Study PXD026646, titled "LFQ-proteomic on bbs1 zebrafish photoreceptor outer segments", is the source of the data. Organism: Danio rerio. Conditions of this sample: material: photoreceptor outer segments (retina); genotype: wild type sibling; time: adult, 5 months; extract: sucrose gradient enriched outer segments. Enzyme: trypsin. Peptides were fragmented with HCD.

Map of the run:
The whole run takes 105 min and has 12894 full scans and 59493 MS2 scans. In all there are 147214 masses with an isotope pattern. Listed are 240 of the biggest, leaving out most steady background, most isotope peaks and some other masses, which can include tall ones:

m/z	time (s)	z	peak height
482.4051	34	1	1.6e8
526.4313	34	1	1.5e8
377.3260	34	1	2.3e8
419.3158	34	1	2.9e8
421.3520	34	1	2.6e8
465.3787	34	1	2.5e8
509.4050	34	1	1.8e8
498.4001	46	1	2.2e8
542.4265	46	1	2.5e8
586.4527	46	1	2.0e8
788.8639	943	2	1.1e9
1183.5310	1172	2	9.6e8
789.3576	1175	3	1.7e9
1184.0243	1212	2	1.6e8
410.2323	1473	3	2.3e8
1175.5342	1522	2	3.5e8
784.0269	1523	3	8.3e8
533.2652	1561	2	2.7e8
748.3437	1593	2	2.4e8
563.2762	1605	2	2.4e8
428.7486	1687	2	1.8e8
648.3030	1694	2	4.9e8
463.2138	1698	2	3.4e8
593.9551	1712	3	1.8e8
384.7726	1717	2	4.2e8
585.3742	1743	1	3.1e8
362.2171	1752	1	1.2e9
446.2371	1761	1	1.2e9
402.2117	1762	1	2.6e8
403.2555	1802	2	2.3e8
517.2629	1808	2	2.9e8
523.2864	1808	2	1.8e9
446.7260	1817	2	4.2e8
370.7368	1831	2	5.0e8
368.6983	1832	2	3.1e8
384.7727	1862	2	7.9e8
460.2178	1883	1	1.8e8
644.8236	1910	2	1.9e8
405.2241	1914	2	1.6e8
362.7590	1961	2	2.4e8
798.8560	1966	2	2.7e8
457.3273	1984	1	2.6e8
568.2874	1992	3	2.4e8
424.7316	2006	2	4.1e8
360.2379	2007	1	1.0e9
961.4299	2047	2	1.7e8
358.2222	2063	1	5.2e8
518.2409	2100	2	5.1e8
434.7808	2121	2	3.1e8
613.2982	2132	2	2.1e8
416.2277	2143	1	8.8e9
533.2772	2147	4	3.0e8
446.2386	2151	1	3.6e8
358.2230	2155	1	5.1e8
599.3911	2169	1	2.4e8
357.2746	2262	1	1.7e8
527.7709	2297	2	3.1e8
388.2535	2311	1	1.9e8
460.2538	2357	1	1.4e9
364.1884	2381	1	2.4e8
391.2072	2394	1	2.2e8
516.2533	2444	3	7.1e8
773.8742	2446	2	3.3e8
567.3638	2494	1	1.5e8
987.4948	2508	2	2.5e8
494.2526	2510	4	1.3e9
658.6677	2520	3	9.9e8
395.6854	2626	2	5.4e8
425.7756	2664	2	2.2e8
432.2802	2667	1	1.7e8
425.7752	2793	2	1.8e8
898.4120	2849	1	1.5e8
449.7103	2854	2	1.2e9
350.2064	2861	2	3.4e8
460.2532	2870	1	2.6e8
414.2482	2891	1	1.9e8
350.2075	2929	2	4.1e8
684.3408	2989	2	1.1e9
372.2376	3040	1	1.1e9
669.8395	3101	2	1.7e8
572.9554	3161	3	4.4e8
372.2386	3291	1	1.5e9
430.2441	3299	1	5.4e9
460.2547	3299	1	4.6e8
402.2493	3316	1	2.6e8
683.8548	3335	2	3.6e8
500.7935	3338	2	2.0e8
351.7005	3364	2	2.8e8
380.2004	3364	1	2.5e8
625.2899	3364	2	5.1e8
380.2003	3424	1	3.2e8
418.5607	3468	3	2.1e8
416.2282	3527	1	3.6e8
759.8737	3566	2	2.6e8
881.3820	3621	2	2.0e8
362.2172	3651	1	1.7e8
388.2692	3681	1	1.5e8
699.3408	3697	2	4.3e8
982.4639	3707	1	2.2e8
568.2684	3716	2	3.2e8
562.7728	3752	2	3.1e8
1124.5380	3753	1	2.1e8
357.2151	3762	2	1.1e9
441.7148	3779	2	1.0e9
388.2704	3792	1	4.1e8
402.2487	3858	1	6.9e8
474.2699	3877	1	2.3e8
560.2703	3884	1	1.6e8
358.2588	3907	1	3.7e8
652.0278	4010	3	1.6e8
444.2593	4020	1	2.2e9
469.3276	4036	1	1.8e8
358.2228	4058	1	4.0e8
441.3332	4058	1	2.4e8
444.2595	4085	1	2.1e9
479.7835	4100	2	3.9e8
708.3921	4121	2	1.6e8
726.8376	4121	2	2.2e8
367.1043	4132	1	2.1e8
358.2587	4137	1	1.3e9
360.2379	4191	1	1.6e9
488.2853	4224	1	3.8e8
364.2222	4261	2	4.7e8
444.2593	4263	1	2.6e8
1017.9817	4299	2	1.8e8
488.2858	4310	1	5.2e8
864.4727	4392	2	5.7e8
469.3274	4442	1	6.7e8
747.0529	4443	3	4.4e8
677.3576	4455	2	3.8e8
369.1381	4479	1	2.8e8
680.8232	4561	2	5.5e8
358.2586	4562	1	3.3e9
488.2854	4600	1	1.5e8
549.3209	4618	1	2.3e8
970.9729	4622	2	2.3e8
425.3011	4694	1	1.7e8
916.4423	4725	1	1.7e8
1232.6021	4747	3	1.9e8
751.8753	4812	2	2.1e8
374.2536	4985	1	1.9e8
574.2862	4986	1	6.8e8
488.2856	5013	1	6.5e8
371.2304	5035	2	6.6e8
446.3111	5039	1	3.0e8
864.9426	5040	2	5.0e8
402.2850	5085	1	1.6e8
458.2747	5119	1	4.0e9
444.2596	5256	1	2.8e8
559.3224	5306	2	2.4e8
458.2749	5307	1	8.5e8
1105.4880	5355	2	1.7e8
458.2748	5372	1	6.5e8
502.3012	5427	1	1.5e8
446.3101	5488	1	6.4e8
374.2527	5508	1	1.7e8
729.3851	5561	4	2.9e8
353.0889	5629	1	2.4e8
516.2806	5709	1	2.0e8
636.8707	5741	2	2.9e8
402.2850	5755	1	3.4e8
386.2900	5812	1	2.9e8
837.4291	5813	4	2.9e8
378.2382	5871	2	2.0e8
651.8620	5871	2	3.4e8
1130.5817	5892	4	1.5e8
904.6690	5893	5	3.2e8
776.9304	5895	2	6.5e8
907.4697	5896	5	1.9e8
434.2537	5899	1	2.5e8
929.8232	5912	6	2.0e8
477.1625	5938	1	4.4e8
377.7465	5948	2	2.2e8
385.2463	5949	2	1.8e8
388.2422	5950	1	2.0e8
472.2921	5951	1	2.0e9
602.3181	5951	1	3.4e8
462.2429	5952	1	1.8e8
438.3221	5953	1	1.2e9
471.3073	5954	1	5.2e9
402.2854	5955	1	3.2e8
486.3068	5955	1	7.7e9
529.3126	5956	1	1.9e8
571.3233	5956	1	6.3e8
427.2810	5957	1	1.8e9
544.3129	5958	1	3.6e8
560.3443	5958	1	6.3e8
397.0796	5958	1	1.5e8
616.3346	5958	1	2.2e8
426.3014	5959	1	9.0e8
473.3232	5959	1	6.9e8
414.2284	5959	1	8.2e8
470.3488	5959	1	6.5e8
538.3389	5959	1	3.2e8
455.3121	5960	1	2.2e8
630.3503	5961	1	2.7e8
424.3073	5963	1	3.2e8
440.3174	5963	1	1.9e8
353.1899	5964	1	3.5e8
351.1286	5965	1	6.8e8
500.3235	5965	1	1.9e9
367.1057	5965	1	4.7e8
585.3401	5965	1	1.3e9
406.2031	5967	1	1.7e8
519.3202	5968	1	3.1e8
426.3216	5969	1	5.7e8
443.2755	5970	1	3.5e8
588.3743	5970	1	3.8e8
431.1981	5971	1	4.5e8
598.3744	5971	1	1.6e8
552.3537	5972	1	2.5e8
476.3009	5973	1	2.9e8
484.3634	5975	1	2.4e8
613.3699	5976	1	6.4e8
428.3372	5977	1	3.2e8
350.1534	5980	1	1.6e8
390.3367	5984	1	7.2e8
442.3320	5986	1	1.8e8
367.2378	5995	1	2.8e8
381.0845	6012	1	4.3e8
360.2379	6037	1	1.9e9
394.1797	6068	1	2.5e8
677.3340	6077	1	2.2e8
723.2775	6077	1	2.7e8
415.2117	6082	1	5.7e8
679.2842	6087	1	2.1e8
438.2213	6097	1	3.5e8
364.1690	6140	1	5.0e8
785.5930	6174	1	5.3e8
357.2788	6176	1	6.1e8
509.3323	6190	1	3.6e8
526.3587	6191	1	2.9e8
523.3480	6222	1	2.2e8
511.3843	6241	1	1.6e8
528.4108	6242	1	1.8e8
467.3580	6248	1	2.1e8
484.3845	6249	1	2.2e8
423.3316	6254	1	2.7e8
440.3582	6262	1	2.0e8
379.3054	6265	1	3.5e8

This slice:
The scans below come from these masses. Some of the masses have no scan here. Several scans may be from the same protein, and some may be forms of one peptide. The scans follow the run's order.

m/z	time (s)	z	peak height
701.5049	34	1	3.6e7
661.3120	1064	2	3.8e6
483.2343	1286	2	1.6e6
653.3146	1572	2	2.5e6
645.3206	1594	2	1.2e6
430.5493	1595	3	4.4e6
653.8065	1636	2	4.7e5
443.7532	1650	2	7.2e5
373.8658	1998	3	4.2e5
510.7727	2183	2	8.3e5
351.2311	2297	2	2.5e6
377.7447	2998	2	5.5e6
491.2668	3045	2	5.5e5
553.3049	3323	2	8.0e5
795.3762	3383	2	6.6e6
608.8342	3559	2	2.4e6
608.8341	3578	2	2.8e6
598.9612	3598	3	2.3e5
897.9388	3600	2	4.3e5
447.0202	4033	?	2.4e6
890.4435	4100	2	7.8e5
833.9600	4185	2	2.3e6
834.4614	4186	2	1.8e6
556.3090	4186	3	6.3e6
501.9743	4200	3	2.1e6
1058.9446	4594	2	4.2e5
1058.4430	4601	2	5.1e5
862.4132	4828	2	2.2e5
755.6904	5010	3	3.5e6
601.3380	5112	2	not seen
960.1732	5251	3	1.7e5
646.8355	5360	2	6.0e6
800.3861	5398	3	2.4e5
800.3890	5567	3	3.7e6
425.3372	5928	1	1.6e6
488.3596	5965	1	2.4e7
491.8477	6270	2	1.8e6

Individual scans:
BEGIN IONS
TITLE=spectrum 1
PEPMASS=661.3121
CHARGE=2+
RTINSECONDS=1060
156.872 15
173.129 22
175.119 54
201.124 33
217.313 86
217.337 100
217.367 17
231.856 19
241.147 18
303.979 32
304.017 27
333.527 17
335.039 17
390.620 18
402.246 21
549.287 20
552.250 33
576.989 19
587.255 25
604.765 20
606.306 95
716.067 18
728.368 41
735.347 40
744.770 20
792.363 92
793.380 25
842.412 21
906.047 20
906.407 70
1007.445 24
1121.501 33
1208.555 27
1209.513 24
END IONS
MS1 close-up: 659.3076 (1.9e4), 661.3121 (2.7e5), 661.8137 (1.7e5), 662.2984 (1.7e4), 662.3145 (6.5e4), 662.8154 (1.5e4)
Assigned peaks: 173.129 (a2), 175.119 (y1), 201.124 (b2), 402.246 (y3), 549.287 (y4), 552.250 (y11-H2O²⁺), 604.765 (y12²⁺), 606.306 (y5), 728.368 (y7-CH4SO), 735.347 (y6), 792.363 (y7), 842.412 (y8-CH4SO), 906.407 (y8), 1007.445 (y9), 1121.501 (y11), 1208.555 (y12)
What it could be:
- ISGGTNGEGM(+15.99)QVR - 0.99
From: Retinal guanylyl cyclase 1 isoform X1 (gucy2d, A0AC58JH69)

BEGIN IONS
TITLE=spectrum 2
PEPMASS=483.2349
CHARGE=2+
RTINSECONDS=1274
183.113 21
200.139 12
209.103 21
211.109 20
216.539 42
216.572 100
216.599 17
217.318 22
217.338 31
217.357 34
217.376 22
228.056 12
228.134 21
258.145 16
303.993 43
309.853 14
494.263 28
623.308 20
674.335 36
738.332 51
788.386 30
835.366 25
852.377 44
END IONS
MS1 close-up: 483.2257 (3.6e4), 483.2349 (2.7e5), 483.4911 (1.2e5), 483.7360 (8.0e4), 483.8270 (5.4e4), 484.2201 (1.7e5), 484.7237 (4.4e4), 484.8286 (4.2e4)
Assigned peaks: 200.139 (a2), 211.109 (b2-NH3), 228.134 (b2), 494.263 (y4), 623.308 (y5), 674.335 (y6-CH4SO), 738.332 (y6), 852.377 (y7)
What it could be:
- LNDESM(+15.99)LK - 0.90
From: Retinal guanylyl cyclase 1 isoform X1 (gucy2d, A0AC58JH69)

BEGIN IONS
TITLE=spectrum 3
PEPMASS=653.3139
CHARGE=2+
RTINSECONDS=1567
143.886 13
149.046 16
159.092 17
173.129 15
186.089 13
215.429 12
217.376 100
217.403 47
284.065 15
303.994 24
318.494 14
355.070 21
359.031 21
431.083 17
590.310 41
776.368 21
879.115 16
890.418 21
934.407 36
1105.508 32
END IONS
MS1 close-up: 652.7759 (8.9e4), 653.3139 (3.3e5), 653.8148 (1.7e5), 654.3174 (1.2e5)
Relative to scan 1, the neutral mass is about 16.00 Da lighter. Shifted by that mass: that scan's y5 to 590.310, y7 to 776.368, y8 to 890.418, y11 to 1105.508.
Assigned peaks: 173.129 (a2), 590.310 (y5), 776.368 (y7), 890.418 (y8), 1105.508 (y11)
What it could be:
- ISGGTNGEGMQVR - 0.90
From: Retinal guanylyl cyclase 1 isoform X1 (gucy2d, A0AC58JH69)

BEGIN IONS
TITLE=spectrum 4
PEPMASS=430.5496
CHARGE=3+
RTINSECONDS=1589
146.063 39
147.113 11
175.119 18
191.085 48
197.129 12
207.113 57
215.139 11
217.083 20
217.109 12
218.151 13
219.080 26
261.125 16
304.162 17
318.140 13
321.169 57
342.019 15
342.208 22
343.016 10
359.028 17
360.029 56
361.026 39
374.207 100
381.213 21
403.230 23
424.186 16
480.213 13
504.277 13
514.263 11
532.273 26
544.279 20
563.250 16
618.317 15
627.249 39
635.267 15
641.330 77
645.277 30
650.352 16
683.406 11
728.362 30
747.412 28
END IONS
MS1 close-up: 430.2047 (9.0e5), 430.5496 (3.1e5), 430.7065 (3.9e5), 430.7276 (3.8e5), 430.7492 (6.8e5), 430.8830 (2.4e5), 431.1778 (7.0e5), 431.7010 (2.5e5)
Assigned peaks: 175.119 (y1), 304.162 (y2), 403.230 (y3), 514.263 (y4-H2O), 532.273 (y4)
What it could be:
- ERTEELEVER - 0.90
From: Retinal guanylyl cyclase 1 isoform X1 (gucy2d, A0AC58JH69)
Further peaks fit a co-eluting peptide: MSPYYAK, charge 2, m/z 430.20; its peaks: 147.113 (y1), 218.151 (y2), 219.080 (b2), 381.213 (y3), 544.279 (y4), 641.330 (y5), 728.362 (y6)

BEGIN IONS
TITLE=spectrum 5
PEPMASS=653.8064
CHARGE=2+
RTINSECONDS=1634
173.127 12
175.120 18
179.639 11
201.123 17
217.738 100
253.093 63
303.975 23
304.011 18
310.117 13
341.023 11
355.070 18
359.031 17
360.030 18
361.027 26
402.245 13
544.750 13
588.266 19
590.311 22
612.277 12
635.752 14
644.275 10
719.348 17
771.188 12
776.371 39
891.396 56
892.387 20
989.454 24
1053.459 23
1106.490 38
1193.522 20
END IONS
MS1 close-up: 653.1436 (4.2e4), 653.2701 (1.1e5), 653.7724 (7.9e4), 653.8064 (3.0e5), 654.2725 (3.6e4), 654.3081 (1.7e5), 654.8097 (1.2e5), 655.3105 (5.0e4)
Compared with scan 3, the neutral mass is about 0.99 Da heavier. Recurring here: that scan's y5 and y7. Shifted by that mass: that scan's y8 to 891.396, y11 to 1106.490.
Assigned peaks: 173.127 (a2), 175.120 (y1), 201.123 (b2), 402.245 (y3), 544.750 (y11-H2O²⁺), 588.266 (b7), 590.311 (y5), 719.348 (y6), 776.371 (y7), 891.396 (y8), 1106.490 (y11), 1193.522 (y12)
What it could be:
- ISGGTN(+0.98)GEGMQVR - 0.99
From: Retinal guanylyl cyclase 1 isoform X1 (gucy2d, A0AC58JH69)

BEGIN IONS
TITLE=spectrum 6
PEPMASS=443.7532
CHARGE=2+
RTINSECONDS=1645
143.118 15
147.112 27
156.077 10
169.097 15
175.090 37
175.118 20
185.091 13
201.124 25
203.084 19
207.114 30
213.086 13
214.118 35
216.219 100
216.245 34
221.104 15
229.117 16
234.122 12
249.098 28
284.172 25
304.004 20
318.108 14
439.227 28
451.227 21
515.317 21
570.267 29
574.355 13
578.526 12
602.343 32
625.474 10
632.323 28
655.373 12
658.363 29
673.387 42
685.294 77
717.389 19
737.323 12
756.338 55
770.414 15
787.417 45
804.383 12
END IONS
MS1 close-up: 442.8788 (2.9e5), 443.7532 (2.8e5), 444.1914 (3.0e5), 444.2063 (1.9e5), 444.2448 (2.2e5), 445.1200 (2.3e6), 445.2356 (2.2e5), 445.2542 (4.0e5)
Assigned peaks: 147.112 (y1), 214.118 (b2), 515.317 (y5), 602.343 (y6), 655.373 (y7-H2O), 673.387 (y7), 787.417 (y8)
What it could be:
- VNASAPSLK - 0.90
From: Fascin (fscn2b, B2LT50)

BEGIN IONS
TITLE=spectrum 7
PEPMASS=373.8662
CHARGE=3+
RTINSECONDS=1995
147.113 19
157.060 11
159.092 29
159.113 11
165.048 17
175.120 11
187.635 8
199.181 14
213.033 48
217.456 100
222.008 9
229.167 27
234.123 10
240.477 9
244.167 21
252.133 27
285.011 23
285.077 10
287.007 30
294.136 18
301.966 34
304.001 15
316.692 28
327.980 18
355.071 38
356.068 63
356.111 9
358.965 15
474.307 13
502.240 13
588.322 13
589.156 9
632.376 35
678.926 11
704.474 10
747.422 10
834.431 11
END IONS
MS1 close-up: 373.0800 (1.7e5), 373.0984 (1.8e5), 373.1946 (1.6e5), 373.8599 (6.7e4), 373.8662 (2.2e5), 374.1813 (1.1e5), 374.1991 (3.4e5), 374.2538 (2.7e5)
Assigned peaks: 147.113 (y1), 159.092 (imm(W)), 244.167 (y2), 316.692 (y5²⁺), 502.240 (y8-NH3²⁺), 632.376 (y5), 834.431 (y7)
What it could be:
- VWSDPYKPK - 0.60
- none of these - 0.40
From: Small integral membrane protein 20 (smim20, A0A2R8Q9H3), if the peptide is right

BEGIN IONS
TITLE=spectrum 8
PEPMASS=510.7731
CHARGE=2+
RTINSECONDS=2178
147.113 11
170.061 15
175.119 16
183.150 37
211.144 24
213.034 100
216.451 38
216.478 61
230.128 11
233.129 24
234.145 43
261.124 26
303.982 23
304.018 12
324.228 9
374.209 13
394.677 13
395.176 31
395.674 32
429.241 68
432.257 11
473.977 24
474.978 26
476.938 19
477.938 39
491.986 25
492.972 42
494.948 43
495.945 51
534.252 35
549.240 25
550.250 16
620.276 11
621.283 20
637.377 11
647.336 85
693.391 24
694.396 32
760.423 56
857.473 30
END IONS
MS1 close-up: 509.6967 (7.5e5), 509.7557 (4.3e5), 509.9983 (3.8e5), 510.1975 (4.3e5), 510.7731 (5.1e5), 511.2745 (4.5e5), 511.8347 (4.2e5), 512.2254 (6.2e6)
Assigned peaks: 147.113 (y1), 233.129 (a2), 234.145 (y2), 261.124 (b2), 324.228 (int. PIL), 374.209 (b3), 429.241 (y8²⁺), 534.252 (y5), 647.336 (y6), 760.423 (y7), 857.473 (y8)
What it could be:
- YPILANDSK - 0.99
From: Retinal guanylyl cyclase 1 isoform X1 (gucy2d, A0AC58JH69)

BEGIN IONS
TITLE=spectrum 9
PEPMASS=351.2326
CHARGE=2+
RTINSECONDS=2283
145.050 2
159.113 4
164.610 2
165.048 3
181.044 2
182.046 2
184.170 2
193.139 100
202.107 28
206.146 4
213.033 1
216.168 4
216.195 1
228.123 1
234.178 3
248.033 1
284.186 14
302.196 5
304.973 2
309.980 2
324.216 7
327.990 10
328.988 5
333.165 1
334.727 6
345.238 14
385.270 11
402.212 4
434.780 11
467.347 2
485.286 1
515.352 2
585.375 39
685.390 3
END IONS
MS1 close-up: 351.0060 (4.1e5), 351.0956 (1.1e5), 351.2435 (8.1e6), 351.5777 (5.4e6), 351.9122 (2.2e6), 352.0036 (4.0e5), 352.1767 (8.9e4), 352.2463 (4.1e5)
Assigned peaks: 159.113 (a2), 515.352 (y5)
What it could be:
- SVALALK - 0.25
- none of these - 0.75
From: Retinal guanylyl cyclase 1 isoform X1 (gucy2d, A0AC58JH69), if the peptide is right

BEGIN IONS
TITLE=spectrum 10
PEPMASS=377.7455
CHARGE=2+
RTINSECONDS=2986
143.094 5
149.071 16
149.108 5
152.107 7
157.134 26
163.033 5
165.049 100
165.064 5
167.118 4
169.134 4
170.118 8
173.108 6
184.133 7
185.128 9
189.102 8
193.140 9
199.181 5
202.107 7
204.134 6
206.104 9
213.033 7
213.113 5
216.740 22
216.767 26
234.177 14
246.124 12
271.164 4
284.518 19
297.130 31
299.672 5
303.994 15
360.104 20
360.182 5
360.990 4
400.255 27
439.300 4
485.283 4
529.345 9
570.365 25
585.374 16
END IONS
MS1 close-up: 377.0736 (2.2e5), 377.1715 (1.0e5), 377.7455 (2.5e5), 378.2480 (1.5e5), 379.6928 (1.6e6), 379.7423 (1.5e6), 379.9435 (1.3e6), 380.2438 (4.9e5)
Assigned peaks: 157.134 (a2), 167.118 (b2-H2O), 185.128 (b2), 204.134 (y2), 400.255 (y4), 570.365 (y6)
What it could be:
- ALGLPVGK - 0.90
From: Retinal guanylyl cyclase 1 isoform X1 (gucy2d, A0AC58JH69)

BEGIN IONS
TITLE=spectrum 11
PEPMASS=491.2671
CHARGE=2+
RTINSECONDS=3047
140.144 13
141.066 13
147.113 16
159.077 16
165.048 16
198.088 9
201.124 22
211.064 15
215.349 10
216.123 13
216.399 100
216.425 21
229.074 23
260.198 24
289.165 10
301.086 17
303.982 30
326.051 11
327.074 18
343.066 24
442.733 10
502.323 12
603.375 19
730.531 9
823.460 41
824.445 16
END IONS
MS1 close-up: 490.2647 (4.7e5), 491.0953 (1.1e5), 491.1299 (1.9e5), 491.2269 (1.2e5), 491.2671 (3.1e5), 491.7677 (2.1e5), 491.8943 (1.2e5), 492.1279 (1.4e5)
Assigned peaks: 141.066 (b2-H2O), 147.113 (y1), 159.077 (b2), 198.088 (b3-H2O), 260.198 (y2), 502.323 (y4), 603.375 (y5), 823.460 (y7)
What it could be:
- GTGYTLELK - 0.99
From: Fascin (fscn2b, B2LT50)

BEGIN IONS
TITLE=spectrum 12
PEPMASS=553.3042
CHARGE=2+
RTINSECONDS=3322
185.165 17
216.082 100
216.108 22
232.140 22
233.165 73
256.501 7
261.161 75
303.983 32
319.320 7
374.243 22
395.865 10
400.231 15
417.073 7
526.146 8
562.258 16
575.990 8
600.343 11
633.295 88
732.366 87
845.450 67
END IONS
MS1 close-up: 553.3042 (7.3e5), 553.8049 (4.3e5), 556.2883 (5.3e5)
Assigned peaks: 232.140 (y2), 233.165 (a2), 261.161 (b2), 374.243 (b3), 562.258 (y5), 633.295 (y6), 732.366 (y7), 845.450 (y8)
What it could be:
- FLIVAQSDGR - 0.99
From: Fascin (fscn2b, B2LT50)

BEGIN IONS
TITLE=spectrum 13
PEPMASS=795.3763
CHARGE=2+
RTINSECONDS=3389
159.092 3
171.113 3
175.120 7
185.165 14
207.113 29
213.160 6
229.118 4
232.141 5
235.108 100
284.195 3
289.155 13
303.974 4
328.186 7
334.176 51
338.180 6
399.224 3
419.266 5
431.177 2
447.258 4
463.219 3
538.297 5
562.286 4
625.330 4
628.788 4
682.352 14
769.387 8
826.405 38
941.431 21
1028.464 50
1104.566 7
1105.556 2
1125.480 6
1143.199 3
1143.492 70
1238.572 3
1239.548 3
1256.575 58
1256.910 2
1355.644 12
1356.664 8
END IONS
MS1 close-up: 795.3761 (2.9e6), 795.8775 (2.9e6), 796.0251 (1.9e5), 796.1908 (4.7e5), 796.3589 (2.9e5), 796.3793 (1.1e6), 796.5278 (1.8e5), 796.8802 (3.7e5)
Assigned peaks: 171.113 (int. AV), 175.120 (y1), 185.165 (int. VL-CO), 207.113 (a2), 213.160 (int. VL), 229.118 (int. LD), 235.108 (b2), 284.195 (int. AVL), 328.186 (int. VLD), 334.176 (b3), 338.180 (y2), 399.224 (int. AVLD), 419.266 (a4), 431.177 (int. LDSD), 447.258 (b4), 538.297 (y4), 562.286 (b5), 625.330 (y5), 628.788 (y12²⁺), 682.352 (y6), 769.387 (y7), 826.405 (y8), 941.431 (y9), 1028.464 (y10), 1125.480 (y11-H2O), 1143.492 (y11), 1238.572 (y12-H2O), 1239.548 (y12-NH3), 1256.575 (y12), 1355.644 (y13)
What it could be:
- YAVLDSDGSGSSLYR - 0.99
From: Retinal guanylyl cyclase 1 isoform X1 (gucy2d, A0AC58JH69)

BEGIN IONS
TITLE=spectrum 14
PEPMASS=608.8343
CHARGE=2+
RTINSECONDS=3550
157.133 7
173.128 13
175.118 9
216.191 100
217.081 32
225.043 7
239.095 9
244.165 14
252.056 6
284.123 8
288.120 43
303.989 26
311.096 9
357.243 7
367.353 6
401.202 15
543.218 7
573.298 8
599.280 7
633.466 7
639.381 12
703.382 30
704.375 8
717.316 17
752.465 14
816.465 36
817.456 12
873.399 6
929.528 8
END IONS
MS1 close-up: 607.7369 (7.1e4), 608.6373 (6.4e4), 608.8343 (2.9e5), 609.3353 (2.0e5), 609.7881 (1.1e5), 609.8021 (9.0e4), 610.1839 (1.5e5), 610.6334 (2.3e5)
Assigned peaks: 217.081 (b2), 244.165 (y2), 288.120 (b3), 401.202 (b4), 639.381 (y6-CH4SO), 703.382 (y6), 752.465 (y7-CH4SO), 816.465 (y7)
What it could be:
- TDALLAQM(+15.99)LPK - 0.99
From: Retinal guanylyl cyclase 1 isoform X1 (gucy2d, A0AC58JH69)

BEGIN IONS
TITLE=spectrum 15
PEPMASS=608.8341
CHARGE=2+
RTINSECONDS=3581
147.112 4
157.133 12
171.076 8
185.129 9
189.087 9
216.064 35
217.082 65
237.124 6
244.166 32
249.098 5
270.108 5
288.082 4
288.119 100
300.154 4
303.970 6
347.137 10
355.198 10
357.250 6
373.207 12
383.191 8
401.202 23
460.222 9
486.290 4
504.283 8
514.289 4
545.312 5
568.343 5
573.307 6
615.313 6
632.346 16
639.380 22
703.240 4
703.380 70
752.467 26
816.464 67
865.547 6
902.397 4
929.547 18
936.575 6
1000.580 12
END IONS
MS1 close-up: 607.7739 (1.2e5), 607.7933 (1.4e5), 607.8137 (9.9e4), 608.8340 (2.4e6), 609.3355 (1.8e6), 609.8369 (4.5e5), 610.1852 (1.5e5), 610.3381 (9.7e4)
Same precursor as scan 14. Recurring here: scan 14's b2, b3, b4, y2, y6 and y7.
Assigned peaks: 147.112 (y1), 157.133 (int. AL-CO), 185.129 (int. AL), 189.087 (a2), 217.082 (b2), 244.166 (y2), 270.108 (b3-H2O), 288.119 (b3), 300.154 (int. DAL), 347.137 (int. AQM(+15.99)), 357.250 (y3), 373.207 (a4), 383.191 (b4-H2O), 401.202 (b4), 460.222 (int. LAQM(+15.99)), 486.290 (a5), 504.283 (y4), 514.289 (b5), 568.343 (y5-CH4SO), 615.313 (y5-NH3), 632.346 (y5), 639.380 (y6-CH4SO), 703.380 (y6), 752.467 (y7-CH4SO), 816.464 (y7), 865.547 (y8-CH4SO), 929.547 (y8), 1000.580 (y9)
What it could be:
- TDALLAQM(+15.99)LPK - 0.99
From: Retinal guanylyl cyclase 1 isoform X1 (gucy2d, A0AC58JH69)

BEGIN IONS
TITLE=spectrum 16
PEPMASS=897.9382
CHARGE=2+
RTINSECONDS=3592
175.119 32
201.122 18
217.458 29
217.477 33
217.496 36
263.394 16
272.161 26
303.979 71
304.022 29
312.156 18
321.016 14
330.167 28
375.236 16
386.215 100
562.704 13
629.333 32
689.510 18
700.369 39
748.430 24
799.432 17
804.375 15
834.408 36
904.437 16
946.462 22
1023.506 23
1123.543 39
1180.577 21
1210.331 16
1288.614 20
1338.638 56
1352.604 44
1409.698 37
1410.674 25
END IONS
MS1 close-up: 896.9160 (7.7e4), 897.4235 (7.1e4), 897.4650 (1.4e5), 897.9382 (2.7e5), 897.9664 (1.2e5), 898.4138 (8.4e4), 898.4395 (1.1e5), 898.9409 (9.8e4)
Assigned peaks: 175.119 (y1), 201.122 (a2), 272.161 (int. TIG), 312.156 (b3-H2O), 330.167 (b3), 386.215 (y3), 629.333 (y6), 700.369 (y7), 799.432 (y8), 946.462 (y9), 1180.577 (y11), 1288.614 (y13-CH4SO), 1352.604 (y13)
What it could be:
- VETIGDAYM(+15.99)VASGVPNR - 0.99
From: Retinal guanylyl cyclase 1 isoform X1 (gucy2d, A0AC58JH69)

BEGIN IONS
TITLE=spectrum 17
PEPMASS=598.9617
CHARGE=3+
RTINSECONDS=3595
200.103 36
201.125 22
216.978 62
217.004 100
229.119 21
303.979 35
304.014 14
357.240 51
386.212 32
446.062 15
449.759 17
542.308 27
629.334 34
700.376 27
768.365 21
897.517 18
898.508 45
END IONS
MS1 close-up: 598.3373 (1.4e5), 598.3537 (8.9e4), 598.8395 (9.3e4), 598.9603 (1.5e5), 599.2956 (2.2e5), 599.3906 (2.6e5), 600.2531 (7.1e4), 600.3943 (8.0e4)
Same neutral mass as scan 16, at another charge and at about the same time. Recurring here: scan 16's y3, y6 and y7.
Assigned peaks: 201.125 (a2), 229.119 (b2), 386.212 (y3), 542.308 (y5), 629.334 (y6), 700.376 (y7)
What it could be:
- VETIGDAYM(+15.99)VASGVPNR - 0.90
From: Retinal guanylyl cyclase 1 isoform X1 (gucy2d, A0AC58JH69)

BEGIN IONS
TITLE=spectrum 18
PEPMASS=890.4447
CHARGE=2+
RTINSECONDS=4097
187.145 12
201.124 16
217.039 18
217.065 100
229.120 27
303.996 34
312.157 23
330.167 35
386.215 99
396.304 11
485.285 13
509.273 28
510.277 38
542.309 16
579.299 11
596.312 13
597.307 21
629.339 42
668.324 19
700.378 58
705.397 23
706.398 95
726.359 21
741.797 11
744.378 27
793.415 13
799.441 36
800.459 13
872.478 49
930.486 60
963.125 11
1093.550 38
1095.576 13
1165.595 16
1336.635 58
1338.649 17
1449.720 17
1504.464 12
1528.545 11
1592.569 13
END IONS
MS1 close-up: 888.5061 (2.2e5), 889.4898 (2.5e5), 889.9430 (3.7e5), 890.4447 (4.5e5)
Assigned peaks: 201.124 (a2), 229.120 (b2), 312.157 (b3-H2O), 330.167 (b3), 386.215 (y3), 485.285 (y4), 542.309 (y5), 629.339 (y6), 668.324 (b7-H2O), 700.378 (y7), 799.441 (y8), 930.486 (y9), 1093.550 (y10), 1336.635 (y13), 1449.720 (y14)
What it could be:
- VETIGDAYMVASGVPNR selected as M+1 - 0.99
From: Retinal guanylyl cyclase 1 isoform X1 (gucy2d, A0AC58JH69)

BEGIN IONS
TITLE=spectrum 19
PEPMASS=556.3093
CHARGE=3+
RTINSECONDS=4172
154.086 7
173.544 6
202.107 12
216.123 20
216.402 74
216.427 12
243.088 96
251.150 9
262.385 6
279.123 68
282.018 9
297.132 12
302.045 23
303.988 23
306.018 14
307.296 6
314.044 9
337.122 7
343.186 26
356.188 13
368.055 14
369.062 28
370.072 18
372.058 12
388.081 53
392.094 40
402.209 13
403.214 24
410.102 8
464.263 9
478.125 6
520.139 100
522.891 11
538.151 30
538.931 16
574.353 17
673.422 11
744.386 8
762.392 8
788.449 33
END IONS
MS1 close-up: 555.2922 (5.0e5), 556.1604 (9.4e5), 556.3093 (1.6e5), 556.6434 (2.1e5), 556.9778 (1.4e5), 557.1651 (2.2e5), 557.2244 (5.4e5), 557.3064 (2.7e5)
Assigned peaks: 251.150 (b2), 464.263 (b4), 574.353 (y5), 673.422 (y6), 762.392 (b7-H2O), 788.449 (y7)
What it could be:
- IHVNQSTVDVLNSLK - 0.90
From: Retinal guanylyl cyclase 1 isoform X1 (gucy2d, A0AC58JH69)

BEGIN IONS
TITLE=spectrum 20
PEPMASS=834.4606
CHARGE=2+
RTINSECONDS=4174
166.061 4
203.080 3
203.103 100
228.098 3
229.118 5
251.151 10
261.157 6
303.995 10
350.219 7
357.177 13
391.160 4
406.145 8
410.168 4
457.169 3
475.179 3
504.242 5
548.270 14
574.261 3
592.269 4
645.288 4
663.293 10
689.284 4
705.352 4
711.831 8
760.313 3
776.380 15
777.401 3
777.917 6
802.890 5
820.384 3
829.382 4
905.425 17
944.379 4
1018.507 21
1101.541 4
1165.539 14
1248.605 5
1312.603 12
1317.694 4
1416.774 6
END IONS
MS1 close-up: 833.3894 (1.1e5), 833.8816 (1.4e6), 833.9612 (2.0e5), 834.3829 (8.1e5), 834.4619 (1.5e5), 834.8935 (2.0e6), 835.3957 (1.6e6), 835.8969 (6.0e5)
Assigned peaks: 251.151 (b2), 350.219 (b3), 1317.694 (y12), 1416.774 (y13)
What it could be:
- IHVNQSTVDVLNSLK selected as M+1 - 0.35
- none of these - 0.65
From: Retinal guanylyl cyclase 1 isoform X1 (gucy2d, A0AC58JH69), if the peptide is right

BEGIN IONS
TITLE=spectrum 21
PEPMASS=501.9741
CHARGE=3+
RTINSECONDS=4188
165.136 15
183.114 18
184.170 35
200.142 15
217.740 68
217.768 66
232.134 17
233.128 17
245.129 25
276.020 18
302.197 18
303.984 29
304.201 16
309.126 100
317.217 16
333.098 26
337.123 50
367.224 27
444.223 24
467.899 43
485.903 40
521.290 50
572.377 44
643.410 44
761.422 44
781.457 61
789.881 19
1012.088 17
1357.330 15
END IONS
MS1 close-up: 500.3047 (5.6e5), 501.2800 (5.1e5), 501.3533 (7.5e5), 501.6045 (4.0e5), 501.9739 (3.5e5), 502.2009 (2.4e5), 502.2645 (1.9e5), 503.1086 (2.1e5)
Assigned peaks: 317.217 (y3), 572.377 (y6), 643.410 (y7), 761.422 (b8)
What it could be:
- IGLHSGPVVAGVVGLK selected as M+1 - 0.90
From: Retinal guanylyl cyclase 1 isoform X1 (gucy2d, A0AC58JH69)

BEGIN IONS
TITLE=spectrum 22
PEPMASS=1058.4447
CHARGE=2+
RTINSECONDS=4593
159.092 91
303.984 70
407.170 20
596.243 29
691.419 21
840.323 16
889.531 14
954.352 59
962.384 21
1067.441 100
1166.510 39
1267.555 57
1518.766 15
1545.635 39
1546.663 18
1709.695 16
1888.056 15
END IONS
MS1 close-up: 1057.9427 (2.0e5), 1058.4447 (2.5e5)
Assigned peaks: 159.092 (imm(W)), 407.170 (b3), 596.243 (y5), 840.323 (y7), 954.352 (y8), 1067.441 (y9), 1166.510 (y10), 1267.555 (y11), 1545.635 (y13)
What it could be:
- GYWYDYTVINEDC(+57.02)SSSR selected as M+1 - 0.99
From: Retinal guanylyl cyclase 1 isoform X1 (gucy2d, A0AC58JH69)

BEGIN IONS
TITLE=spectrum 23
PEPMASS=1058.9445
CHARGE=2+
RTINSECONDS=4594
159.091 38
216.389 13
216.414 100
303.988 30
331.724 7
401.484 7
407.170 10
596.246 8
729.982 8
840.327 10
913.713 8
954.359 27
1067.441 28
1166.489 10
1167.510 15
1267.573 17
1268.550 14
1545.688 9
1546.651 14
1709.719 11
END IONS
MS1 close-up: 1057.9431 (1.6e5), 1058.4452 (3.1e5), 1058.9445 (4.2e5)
Assigned peaks: 159.091 (imm(W)), 407.170 (b3), 596.246 (y5), 840.327 (y7), 954.359 (y8), 1067.441 (y9), 1166.489 (y10), 1267.573 (y11)
What it could be:
- GYWYDYTVINEDC(+57.02)SSSR selected as M+2 - 0.90
From: Retinal guanylyl cyclase 1 isoform X1 (gucy2d, A0AC58JH69)

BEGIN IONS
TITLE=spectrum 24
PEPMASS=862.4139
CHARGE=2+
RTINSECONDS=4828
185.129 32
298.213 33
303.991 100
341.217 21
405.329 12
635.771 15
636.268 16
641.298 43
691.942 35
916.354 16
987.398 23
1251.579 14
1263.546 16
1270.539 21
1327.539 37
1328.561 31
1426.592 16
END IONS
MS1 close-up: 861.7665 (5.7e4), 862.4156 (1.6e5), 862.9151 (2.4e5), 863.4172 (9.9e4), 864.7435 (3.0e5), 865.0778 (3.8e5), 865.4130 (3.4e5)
Assigned peaks: 185.129 (b2), 298.213 (b3), 341.217 (int. AIVG), 635.771 (y10²⁺), 636.268 (y10²⁺ 13C), 641.298 (y5), 916.354 (y7), 987.398 (y8), 1263.546 (y11-CH4SO), 1270.539 (y10), 1327.539 (y11), 1426.592 (y12)
What it could be:
- IAIVGPWAC(+57.02)DPM(+15.99)YSK - 0.99
From: Retinal guanylyl cyclase 1 isoform X1 (gucy2d, A0AC58JH69)

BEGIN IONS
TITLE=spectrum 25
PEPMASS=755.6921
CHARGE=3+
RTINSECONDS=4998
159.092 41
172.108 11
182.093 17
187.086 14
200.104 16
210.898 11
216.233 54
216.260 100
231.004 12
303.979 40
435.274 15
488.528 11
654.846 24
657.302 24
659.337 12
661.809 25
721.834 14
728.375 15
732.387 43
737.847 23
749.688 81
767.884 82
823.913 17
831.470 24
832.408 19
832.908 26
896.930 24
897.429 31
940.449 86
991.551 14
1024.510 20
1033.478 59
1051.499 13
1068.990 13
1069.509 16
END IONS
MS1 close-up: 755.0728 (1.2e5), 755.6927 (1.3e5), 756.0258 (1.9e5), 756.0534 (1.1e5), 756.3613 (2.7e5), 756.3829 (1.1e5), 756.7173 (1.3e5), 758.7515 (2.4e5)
Assigned peaks: 159.092 (imm(W)), 172.108 (a2), 182.093 (b2-H2O), 200.104 (b2), 435.274 (y3), 654.846 (y10²⁺), 749.688 (p-H2O³⁺), 767.884 (y12²⁺), 832.408 (y13²⁺), 832.908 (y13²⁺ 13C), 896.930 (y14²⁺), 897.429 (y14²⁺ 13C), 940.449 (y15²⁺), 1024.510 (y8), 1033.478 (y16²⁺), 1068.990 (y17²⁺)
What it could be:
- QAWSEEPEQRPTFEDIFR - 0.99
From: Retinal guanylyl cyclase 1 isoform X1 (gucy2d, A0AC58JH69)

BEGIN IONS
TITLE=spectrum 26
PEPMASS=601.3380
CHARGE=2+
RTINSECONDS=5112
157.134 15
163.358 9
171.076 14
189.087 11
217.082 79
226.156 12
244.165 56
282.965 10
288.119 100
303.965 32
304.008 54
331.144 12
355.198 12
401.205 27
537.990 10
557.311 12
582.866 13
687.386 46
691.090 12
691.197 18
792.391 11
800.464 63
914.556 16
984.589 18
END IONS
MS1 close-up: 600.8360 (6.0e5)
Assigned peaks: 189.087 (a2), 217.082 (b2), 226.156 (y2-H2O), 244.165 (y2), 288.119 (b3), 331.144 (int. AQM), 401.205 (b4), 687.386 (y6), 800.464 (y7), 984.589 (y9)
What it could be:
- TDALLAQMLPK selected as M+1 - 0.99
From: Retinal guanylyl cyclase 1 isoform X1 (gucy2d, A0AC58JH69)

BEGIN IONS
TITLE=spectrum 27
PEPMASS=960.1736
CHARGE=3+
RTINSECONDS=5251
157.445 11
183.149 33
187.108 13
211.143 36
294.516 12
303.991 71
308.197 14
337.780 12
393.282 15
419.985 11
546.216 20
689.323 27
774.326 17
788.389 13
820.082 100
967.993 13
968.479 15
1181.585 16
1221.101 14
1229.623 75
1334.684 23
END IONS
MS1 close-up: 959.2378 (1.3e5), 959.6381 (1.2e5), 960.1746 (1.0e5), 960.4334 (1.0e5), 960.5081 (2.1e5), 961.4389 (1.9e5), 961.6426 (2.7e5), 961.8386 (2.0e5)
Assigned peaks: 183.149 (a2), 211.143 (b2), 308.197 (b3), 967.993 (y18²⁺), 1221.101 (y23-NH3²⁺), 1229.623 (y23²⁺), 1334.684 (y25²⁺)
What it could be:
- PLPIPPDLTPGASNHGISLDEIPTDRR - 0.60
- none of these - 0.40
From: Retinal guanylyl cyclase 1 isoform X1 (gucy2d, A0AC58JH69), if the peptide is right

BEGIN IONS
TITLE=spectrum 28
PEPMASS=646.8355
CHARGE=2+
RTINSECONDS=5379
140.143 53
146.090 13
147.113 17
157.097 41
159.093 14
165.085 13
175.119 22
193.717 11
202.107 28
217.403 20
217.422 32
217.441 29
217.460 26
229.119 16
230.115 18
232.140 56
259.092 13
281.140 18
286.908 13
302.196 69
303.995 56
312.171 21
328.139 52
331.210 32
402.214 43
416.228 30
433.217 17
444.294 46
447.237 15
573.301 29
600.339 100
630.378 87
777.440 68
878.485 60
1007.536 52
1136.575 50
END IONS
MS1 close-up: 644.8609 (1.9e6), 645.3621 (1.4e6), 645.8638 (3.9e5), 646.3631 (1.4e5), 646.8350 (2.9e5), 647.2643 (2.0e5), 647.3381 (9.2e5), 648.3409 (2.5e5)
Assigned peaks: 157.097 (b2), 159.093 (imm(W)), 175.119 (y1), 229.119 (int. VE), 232.140 (y2), 259.092 (int. EE), 331.210 (y3), 444.294 (y4), 447.237 (int. FWL), 630.378 (y5), 777.440 (y6), 878.485 (y7), 1007.536 (y8), 1136.575 (y9)
What it could be:
- GVEETFWLVGR - 0.99
From: Retinal guanylyl cyclase 1 isoform X1 (gucy2d, A0AC58JH69)

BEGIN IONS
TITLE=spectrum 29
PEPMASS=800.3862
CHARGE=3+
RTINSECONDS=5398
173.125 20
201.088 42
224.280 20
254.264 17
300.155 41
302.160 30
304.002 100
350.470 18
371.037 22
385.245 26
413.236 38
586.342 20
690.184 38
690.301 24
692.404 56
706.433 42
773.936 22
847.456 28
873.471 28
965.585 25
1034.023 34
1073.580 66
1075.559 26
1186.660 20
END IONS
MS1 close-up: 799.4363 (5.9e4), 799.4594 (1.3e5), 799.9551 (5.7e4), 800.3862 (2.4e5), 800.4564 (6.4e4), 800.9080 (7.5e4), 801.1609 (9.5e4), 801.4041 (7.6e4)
Assigned peaks: 201.088 (b2), 692.404 (y12²⁺), 773.936 (y13²⁺), 847.456 (y14²⁺), 1034.023 (y17²⁺)
What it could be:
- AEMDEEM(+15.99)YPTFLRPLPLSSR selected as M+1 - 0.90
From: Retinal guanylyl cyclase 1 isoform X1 (gucy2d, A0AC58JH69)

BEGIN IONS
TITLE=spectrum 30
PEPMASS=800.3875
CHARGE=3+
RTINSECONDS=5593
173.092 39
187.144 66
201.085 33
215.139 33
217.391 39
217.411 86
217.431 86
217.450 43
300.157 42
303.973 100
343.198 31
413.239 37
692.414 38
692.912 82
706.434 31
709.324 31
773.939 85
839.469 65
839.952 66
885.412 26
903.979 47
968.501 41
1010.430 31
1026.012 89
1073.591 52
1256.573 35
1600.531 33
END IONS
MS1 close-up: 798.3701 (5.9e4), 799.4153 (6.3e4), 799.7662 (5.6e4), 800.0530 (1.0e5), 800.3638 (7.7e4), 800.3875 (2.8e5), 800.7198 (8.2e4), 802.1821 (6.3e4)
Assigned peaks: 173.092 (a2), 201.085 (b2), 692.414 (y12²⁺), 692.912 (y12²⁺ 13C), 773.939 (y13²⁺), 839.469 (y14²⁺), 903.979 (y15²⁺), 968.501 (y16²⁺), 1026.012 (y17²⁺)
What it could be:
- AEM(+15.99)DEEMYPTFLRPLPLSSR selected as M+1 - 0.90
From: Retinal guanylyl cyclase 1 isoform X1 (gucy2d, A0AC58JH69)

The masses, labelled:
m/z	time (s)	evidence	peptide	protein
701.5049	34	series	probably a PEG-type polymer or detergent, one of a series 44.026 Da apart in neutral mass	-
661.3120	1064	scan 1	ISGGTNGEGM(+15.99)QVR	gucy2d
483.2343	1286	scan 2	LNDESM(+15.99)LK	gucy2d
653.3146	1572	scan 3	ISGGTNGEGMQVR	gucy2d
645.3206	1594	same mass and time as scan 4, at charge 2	ERTEELEVER	gucy2d
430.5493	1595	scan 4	ERTEELEVER	gucy2d
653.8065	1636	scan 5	ISGGTN(+0.98)GEGMQVR	gucy2d
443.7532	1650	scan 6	VNASAPSLK	fscn2b
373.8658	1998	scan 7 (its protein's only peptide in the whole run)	VWSDPYKPK (uncertain)	smim20, if the peptide is right (rests on one peptide)
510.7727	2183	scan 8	YPILANDSK	gucy2d
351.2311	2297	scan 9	SVALALK (only a guess)	gucy2d, if the peptide is right
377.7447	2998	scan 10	ALGLPVGK	gucy2d
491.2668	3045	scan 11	GTGYTLELK	fscn2b
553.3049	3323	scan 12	FLIVAQSDGR	fscn2b
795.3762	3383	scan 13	YAVLDSDGSGSSLYR	gucy2d
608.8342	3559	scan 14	TDALLAQM(+15.99)LPK	gucy2d
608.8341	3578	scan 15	TDALLAQM(+15.99)LPK	gucy2d
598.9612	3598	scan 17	VETIGDAYM(+15.99)VASGVPNR	gucy2d
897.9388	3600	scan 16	VETIGDAYM(+15.99)VASGVPNR	gucy2d
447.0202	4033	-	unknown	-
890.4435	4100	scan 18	VETIGDAYMVASGVPNR selected as M+1	gucy2d
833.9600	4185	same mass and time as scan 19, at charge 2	IHVNQSTVDVLNSLK	gucy2d
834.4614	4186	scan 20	IHVNQSTVDVLNSLK selected as M+1 (only a guess)	gucy2d, if the peptide is right
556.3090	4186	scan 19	IHVNQSTVDVLNSLK	gucy2d
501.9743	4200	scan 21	IGLHSGPVVAGVVGLK selected as M+1	gucy2d
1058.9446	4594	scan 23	GYWYDYTVINEDC(+57.02)SSSR selected as M+2	gucy2d
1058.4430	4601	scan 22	GYWYDYTVINEDC(+57.02)SSSR selected as M+1	gucy2d
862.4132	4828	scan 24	IAIVGPWAC(+57.02)DPM(+15.99)YSK	gucy2d
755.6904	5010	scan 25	QAWSEEPEQRPTFEDIFR	gucy2d
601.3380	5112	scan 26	TDALLAQMLPK selected as M+1	gucy2d
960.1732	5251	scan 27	PLPIPPDLTPGASNHGISLDEIPTDRR (uncertain)	gucy2d, if the peptide is right
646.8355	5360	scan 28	GVEETFWLVGR	gucy2d
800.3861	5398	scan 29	AEMDEEM(+15.99)YPTFLRPLPLSSR selected as M+1	gucy2d
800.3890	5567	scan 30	AEM(+15.99)DEEMYPTFLRPLPLSSR selected as M+1	gucy2d
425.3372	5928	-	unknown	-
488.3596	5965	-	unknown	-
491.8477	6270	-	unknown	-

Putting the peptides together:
- Scans 1, 2, 3, 4, 5, 8, 10, 13, 14, 15, 16, 17, 18, 19, 21, 22, 23, 24, 25, 26, 28, 29 and 30: 15 peptides of Retinal guanylyl cyclase 1 isoform X1 (gucy2d, A0AC58JH69). These scans cover residues 79-93, 116-132, 178-197, 234-241, 318-326, 423-450, 565-572, 824-841, 875-884, 887-897, 962-978, 1015-1030, 1056-1070 and 1087-1097 of its 1141 residues. Scans 9, 20 and 27 may belong here too.
- Scans 6, 11 and 12: 3 peptides of Fascin (fscn2b, B2LT50). These scans cover residues 32-40, 88-97 and 205-213 of its 490 residues.